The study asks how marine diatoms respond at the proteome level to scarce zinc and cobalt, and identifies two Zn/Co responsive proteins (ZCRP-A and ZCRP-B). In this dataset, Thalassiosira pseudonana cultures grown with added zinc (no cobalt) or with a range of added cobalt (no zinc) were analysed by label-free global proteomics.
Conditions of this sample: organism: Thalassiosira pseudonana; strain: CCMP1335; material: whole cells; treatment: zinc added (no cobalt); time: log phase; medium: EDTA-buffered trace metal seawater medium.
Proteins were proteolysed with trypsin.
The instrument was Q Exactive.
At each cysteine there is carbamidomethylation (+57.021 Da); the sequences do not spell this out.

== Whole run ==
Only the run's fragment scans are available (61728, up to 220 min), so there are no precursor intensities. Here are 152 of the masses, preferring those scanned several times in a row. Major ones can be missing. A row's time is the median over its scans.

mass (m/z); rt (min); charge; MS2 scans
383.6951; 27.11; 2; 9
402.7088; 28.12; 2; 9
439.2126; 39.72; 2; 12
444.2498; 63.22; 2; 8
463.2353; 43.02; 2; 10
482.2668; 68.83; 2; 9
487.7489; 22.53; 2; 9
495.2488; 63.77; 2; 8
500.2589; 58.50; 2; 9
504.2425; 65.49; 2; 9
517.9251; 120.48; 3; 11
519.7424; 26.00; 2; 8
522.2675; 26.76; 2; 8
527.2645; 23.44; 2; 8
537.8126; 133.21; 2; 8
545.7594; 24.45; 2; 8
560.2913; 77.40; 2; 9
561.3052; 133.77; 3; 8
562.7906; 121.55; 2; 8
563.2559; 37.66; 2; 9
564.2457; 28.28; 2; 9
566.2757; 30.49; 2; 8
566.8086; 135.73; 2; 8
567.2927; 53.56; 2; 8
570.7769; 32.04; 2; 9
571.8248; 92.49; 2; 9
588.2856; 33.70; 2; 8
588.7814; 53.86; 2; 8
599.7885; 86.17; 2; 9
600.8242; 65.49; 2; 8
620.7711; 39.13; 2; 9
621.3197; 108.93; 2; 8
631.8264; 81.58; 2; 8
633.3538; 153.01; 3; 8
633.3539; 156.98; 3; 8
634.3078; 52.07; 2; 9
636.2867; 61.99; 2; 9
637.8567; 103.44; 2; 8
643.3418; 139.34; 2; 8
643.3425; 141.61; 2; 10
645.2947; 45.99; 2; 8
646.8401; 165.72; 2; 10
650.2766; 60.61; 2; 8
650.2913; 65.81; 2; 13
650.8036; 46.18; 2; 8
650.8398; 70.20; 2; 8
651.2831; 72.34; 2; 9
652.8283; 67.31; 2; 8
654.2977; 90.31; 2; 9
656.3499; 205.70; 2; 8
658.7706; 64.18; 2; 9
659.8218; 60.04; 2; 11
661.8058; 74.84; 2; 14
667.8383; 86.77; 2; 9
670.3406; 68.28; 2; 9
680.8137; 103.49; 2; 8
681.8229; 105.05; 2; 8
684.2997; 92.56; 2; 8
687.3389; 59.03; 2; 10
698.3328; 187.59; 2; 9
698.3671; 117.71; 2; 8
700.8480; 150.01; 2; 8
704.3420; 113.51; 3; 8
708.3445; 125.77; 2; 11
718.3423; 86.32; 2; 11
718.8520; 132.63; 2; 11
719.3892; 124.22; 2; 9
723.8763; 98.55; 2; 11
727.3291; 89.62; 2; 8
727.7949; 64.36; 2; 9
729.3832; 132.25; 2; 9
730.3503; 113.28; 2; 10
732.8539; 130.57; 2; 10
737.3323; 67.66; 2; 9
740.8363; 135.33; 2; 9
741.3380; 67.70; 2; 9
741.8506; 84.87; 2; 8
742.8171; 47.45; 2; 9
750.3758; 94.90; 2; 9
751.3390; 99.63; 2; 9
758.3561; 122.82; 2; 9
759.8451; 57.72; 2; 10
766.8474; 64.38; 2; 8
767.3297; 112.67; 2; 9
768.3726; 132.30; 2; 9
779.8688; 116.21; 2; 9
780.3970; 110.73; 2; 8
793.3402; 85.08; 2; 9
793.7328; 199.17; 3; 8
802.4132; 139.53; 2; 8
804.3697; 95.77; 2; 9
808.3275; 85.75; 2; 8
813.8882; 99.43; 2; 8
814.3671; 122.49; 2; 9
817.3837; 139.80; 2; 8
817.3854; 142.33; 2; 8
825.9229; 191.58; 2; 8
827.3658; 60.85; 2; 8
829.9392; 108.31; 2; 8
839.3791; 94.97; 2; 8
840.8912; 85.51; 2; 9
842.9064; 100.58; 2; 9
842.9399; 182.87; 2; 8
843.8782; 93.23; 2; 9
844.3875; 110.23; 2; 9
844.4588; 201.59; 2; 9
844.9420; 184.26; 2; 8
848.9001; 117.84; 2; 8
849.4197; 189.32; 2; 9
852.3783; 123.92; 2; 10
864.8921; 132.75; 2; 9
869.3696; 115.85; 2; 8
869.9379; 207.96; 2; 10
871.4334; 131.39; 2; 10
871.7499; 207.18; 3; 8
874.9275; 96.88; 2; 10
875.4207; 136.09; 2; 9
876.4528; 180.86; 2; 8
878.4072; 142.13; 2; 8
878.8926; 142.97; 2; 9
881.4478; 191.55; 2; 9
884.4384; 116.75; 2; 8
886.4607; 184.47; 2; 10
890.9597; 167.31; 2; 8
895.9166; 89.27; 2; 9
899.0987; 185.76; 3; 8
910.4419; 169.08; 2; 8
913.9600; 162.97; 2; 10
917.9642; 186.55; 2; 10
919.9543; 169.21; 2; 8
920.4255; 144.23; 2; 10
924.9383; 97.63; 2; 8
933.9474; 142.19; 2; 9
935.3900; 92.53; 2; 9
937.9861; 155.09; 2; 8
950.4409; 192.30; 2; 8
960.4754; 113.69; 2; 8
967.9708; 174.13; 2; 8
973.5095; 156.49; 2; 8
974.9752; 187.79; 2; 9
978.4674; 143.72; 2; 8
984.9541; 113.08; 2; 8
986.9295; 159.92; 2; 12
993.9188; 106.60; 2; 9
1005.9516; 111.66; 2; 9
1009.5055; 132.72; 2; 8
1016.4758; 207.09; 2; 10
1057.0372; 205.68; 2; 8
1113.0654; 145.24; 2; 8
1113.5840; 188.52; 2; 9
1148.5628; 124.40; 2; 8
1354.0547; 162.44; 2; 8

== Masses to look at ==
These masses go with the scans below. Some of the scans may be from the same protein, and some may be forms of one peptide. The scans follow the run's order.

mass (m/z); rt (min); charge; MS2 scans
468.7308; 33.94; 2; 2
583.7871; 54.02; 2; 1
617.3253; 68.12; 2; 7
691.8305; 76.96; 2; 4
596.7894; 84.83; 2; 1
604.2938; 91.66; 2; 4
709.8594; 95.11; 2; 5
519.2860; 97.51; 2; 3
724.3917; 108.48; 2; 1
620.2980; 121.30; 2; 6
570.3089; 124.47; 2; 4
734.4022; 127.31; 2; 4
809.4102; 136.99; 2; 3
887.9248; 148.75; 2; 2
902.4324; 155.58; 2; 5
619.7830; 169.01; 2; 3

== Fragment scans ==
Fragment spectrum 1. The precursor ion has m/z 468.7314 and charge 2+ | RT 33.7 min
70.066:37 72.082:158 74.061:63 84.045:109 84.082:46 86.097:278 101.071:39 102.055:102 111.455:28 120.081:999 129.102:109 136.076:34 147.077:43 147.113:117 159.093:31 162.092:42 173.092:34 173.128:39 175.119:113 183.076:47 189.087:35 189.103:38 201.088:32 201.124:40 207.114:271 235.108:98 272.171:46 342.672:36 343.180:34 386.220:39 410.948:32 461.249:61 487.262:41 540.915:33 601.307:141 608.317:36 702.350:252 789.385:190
Shortlist:
1. FSTNTNPR (99%)
Assigned peaks: 120.08 imm(F), 207.11 a2, 702.35 y6, 789.39 y7, 601.31 y5, 175.12 y1, 235.11 b2, 74.06 imm(T), 272.17 y2, 487.26 y4, 386.22 y3, 70.07 imm(P), 342.67 y6-H2O²⁺, 189.09 ST internal

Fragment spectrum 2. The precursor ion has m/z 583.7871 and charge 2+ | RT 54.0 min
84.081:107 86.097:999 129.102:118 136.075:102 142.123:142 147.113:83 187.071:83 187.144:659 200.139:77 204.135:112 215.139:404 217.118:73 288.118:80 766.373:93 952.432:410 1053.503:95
Shortlist:
1. LTGEANDYVGK (99%)
Assigned peaks: 86.10 imm(L/I), 187.14 a2, 952.43 y9, 215.14 b2, 129.10 y1-H2O, 204.14 y2, 84.08 imm(K-NH3), 136.08 imm(Y), 766.37 y7, 187.07 GE internal, 147.11 y1, 288.12 TGE internal

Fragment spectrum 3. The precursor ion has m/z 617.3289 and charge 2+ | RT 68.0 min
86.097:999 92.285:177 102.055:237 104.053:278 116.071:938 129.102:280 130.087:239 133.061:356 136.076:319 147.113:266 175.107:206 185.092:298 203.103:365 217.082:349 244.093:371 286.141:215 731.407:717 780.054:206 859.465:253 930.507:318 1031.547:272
Shortlist:
1. TTTAQSVEQLR (90%)
Assigned peaks: 86.10 imm(L/I), 731.41 y6, 203.10 b2, 930.51 y8, 185.09 b2-H2O, 1031.55 y9, 859.47 y7, 102.06 imm(E), 286.14 b3-H2O, 175.11 a2

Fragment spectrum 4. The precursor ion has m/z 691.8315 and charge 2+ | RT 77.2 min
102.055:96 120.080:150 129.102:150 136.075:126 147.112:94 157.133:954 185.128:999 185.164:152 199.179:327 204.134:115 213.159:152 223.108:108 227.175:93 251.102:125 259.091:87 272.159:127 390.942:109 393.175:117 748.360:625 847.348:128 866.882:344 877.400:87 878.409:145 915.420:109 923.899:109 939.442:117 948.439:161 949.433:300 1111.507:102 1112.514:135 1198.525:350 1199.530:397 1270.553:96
Shortlist:
1. IASYAEPENGGFK (99%)
Assigned peaks: 185.13 b2, 157.13 a2, 748.36 y7, 1199.53 y11 M+1, 1198.53 y11, 948.44 y9, 129.10 y1-H2O, 120.08 imm(F), 1112.51 y10 M+1, 272.16 b3, 136.08 imm(Y), 251.10 SY internal, 393.18 ASYA internal, 223.11 SY-CO internal, 1111.51 y10, 102.06 imm(E), 147.11 y1, 877.40 y8

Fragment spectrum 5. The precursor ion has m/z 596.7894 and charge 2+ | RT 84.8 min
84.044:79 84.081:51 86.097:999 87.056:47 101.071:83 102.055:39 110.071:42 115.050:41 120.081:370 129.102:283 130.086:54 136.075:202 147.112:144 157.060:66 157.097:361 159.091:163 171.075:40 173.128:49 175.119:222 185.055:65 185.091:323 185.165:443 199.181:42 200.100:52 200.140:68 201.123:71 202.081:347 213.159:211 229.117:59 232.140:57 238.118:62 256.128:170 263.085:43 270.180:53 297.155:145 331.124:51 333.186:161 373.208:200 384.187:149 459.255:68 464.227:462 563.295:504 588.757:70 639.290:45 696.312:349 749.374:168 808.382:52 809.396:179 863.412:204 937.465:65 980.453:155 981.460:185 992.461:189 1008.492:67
Shortlist:
1. SPAQLGTTMMR (90%)
Assigned peaks: 86.10 imm(L/I), 157.10 a2, 696.31 y6, 185.09 b2, 175.12 y1, 373.21 LGTT internal, 809.40 y7, 256.13 b3, 384.19 b4, 297.16 PAQ internal, 101.07 imm(Q), 84.04 imm(Q-NH3), 1008.49 y9, 238.12 b3-H2O, 639.29 y5

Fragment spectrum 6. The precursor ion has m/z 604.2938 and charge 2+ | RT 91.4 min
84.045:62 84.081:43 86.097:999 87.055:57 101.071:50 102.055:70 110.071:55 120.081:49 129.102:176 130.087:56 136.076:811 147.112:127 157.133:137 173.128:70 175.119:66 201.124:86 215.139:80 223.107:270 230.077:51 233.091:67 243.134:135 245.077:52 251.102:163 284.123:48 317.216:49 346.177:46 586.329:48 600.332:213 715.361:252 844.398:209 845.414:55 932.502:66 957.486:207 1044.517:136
Shortlist:
1. YSLEDGPEGIK (99%)
Assigned peaks: 86.10 imm(L/I), 136.08 imm(Y), 223.11 a2, 715.36 y7, 600.33 y6, 844.40 y8, 957.49 y9, 129.10 y1-H2O, 251.10 b2, 1044.52 y10, 243.13 LE internal, 147.11 y1, 201.12 SL internal, 215.14 LE-CO internal, 173.13 SL-CO internal, 102.06 imm(E), 233.09 b2-H2O, 84.05 imm(E-H2O), 130.09 y1-NH3, 245.08 ED internal, 317.22 y3, 284.12 GPE internal, 346.18 b3-H2O, 84.08 imm(K-NH3)

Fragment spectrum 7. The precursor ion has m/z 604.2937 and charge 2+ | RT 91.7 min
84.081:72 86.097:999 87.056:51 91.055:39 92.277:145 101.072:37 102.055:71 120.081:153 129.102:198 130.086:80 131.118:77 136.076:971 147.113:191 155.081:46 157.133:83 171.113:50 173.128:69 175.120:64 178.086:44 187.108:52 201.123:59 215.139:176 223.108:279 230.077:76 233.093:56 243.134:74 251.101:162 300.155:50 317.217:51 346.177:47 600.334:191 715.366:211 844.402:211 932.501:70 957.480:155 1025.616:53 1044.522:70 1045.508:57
The same precursor as scan 6 and at about the same time. Recurring here: that scan's b2, y1, y3, y6, y7, y8, y9 and y10.
Shortlist:
1. YSLEDGPEGIK (99%)
Assigned peaks: 86.10 imm(L/I), 136.08 imm(Y), 223.11 a2, 715.37 y7, 844.40 y8, 129.10 y1-H2O, 600.33 y6, 147.11 y1, 215.14 LE-CO internal, 251.10 b2, 957.48 y9, 130.09 y1-NH3, 243.13 LE internal, 84.08 imm(K-NH3), 102.06 imm(E), 1044.52 y10, 173.13 SL-CO internal, 201.12 SL internal, 233.09 b2-H2O, 317.22 y3, 300.16 EGI internal, 171.11 GI internal, 346.18 b3-H2O, 155.08 GP internal

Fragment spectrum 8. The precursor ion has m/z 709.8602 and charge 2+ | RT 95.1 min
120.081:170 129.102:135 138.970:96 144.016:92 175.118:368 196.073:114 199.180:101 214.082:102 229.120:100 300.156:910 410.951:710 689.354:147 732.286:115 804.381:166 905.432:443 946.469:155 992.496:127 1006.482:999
Shortlist:
1. ADLLTTDSAQIDR (99%)
Assigned peaks: 1006.48 y9, 300.16 b3, 905.43 y8, 175.12 y1, 804.38 y7, 689.35 y6, 229.12 DL internal

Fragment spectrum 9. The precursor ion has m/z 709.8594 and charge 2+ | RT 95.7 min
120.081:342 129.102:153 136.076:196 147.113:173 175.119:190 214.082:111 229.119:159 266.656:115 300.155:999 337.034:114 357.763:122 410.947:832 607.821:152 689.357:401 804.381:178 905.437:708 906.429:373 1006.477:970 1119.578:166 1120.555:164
The same precursor as scan 8. Recurring here: that scan's b3, y1, y6, y7, y8 and y9.
Shortlist:
1. ADLLTTDSAQIDR (99%)
Assigned peaks: 300.16 b3, 1006.48 y9, 905.44 y8, 689.36 y6, 175.12 y1, 804.38 y7, 229.12 DL internal, 607.82 y11-H2O²⁺

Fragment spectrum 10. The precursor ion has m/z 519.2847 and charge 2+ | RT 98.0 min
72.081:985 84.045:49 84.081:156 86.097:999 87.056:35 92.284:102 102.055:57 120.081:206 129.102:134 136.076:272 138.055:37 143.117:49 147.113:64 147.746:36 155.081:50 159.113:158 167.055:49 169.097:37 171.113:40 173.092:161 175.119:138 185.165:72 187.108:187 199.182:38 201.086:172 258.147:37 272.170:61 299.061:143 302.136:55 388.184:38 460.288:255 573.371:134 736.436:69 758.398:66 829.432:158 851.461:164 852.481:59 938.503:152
Shortlist:
1. VSDYIATLR (99%)
Assigned peaks: 86.10 imm(L/I), 72.08 imm(V), 136.08 imm(Y), 460.29 y4, 187.11 b2, 851.46 y7, 173.09 AT internal, 159.11 a2, 938.50 y8, 175.12 y1, 573.37 y5, 736.44 y6, 302.14 b3, 155.08 AT-H2O internal, 169.10 b2-H2O

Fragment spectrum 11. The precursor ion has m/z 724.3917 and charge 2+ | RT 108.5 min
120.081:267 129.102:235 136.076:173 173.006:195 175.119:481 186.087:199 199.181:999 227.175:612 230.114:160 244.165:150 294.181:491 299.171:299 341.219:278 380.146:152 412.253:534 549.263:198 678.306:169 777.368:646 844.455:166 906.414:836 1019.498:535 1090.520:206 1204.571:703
Shortlist: no peptide assigned

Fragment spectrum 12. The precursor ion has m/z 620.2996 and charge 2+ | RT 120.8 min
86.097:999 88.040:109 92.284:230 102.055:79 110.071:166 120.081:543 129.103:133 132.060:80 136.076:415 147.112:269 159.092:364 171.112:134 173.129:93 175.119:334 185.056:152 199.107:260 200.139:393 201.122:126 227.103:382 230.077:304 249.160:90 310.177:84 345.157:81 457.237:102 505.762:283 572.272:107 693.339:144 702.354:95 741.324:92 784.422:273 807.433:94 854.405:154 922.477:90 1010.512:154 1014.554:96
Shortlist:
1. DNPEIVDFYK (99%)
Assigned peaks: 86.10 imm(L/I), 120.08 imm(F), 136.08 imm(Y), 227.10 PE internal, 230.08 b2, 505.76 y8²⁺, 784.42 y6, 147.11 y1, 199.11 PE-CO internal, 1010.51 y8, 129.10 y1-H2O, 88.04 a1, 572.27 y4, 457.24 y3, 310.18 y2, 102.06 imm(E)

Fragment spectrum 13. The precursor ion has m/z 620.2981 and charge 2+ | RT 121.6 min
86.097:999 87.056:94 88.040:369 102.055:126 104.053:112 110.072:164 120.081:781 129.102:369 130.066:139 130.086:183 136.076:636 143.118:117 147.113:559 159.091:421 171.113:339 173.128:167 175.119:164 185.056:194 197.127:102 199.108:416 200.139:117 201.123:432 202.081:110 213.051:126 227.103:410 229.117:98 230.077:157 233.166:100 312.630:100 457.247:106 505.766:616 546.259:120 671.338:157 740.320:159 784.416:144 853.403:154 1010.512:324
The same precursor as scan 12. The peaks in common include scan 12's b2, y1, y3, y6, y8 and y8²⁺.
Shortlist:
1. DNPEIVDFYK (99%)
Assigned peaks: 86.10 imm(L/I), 120.08 imm(F), 136.08 imm(Y), 505.77 y8²⁺, 147.11 y1, 199.11 PE-CO internal, 227.10 PE internal, 129.10 y1-H2O, 88.04 a1, 1010.51 y8, 130.09 y1-NH3, 230.08 b2, 671.34 y5, 784.42 y6, 213.05 b2-NH3, 102.06 imm(E), 202.08 a2, 457.25 y3, 87.06 imm(N)

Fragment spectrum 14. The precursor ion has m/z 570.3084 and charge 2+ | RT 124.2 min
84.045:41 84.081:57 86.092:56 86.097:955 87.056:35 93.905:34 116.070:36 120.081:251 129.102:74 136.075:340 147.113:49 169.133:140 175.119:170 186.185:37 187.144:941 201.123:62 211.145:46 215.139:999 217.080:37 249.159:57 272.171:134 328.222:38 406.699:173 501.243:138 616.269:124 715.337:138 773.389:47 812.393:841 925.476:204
Shortlist:
1. TLLPVDYYR (99%)
Assigned peaks: 215.14 b2, 86.10 imm(L/I), 187.14 a2, 812.39 y6, 136.08 imm(Y), 925.48 y7, 406.70 y6²⁺, 175.12 y1, 715.34 y5, 501.24 y3, 616.27 y4, 211.15 LP internal, 328.22 b3

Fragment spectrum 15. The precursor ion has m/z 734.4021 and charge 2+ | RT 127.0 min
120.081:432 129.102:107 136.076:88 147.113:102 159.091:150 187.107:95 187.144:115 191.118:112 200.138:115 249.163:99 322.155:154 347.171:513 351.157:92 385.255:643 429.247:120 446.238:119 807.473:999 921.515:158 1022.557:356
Shortlist:
1. FAQVTNPPIDPLR (45%)
2. FAQVTNPPIDPIR (45%)
The I/L forms fit the peaks equally well.
Assigned peaks (top candidate): 807.47 y7, 385.26 y3, 347.17 b3, 120.08 imm(F), 1022.56 y9, 921.52 y8, 446.24 b4, 191.12 a2

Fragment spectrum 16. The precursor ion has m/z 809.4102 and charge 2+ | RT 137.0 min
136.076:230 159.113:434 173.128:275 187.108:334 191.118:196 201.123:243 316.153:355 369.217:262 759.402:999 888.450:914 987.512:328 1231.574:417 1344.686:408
Shortlist:
1. SVSIDEVEPAAEIMK (90%)
Assigned peaks: 759.40 y7, 888.45 y8, 159.11 a2, 1231.57 y11, 1344.69 y12, 187.11 b2, 987.51 y9, 173.13 SI-CO internal, 369.22 b4-H2O, 201.12 SI internal

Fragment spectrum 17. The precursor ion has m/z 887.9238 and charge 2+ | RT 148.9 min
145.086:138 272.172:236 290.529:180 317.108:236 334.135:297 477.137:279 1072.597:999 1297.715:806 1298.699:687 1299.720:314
Shortlist:
1. SDNCPQPGVGMVFLPR selected as M+1 (90%)
Assigned peaks: 1072.60 y10, 1297.72 y12, 477.14 b4, 272.17 y2, 317.11 b3

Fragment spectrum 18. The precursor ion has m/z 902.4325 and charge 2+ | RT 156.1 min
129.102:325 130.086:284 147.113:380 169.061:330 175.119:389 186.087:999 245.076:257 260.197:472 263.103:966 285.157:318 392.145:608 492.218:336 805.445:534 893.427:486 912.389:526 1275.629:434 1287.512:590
Shortlist: unknown

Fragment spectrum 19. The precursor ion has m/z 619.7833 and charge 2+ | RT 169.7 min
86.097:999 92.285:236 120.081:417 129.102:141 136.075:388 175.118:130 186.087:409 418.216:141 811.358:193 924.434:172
Shortlist:
1. ANELDFMGWR (95%)
Assigned peaks: 86.10 imm(L/I), 120.08 imm(F), 186.09 b2, 811.36 y6, 924.43 y7, 418.22 y3, 175.12 y1

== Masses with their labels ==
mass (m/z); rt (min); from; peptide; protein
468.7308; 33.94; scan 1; FSTNTNPR; glsF
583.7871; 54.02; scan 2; LTGEANDYVGK; glsF
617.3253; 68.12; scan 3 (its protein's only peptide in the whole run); TTTAQSVEQLR; Coatomer subunit zeta (B8C5G1) (rests on one peptide)
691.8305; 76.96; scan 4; IASYAEPENGGFK; glsF
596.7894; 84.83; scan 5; SPAQLGTTMMR; SCS2
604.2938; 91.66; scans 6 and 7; YSLEDGPEGIK; glsF
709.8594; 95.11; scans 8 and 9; ADLLTTDSAQIDR; glsF
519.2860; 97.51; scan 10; VSDYIATLR; glsF
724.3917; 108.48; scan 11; unassigned; -
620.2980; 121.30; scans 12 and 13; DNPEIVDFYK; glsF
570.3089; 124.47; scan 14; TLLPVDYYR; Transmembrane 9 superfamily member (B8CBW0)
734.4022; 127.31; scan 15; FAQVTNPPIDPLR (I or L uncertain); glsF
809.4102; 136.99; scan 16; SVSIDEVEPAAEIMK; glsF
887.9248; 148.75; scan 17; SDNCPQPGVGMVFLPR selected as M+1; glsF
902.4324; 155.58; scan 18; unassigned; -
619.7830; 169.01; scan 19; ANELDFMGWR; glsF

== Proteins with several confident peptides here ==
- Scans 1, 2, 4, 6, 7, 8, 9, 10, 12, 13, 15, 16, 17 and 19: 11 peptides of glutamate synthase (ferredoxin) (glsF, B8CE01, Thalassiosira pseudonana). These scans cover residues 149-164, 182-191, 305-312, 402-411, 593-605, 648-660, 668-678, 954-968, 1084-1092, 1300-1312 and 1428-1438 of its 1647 residues.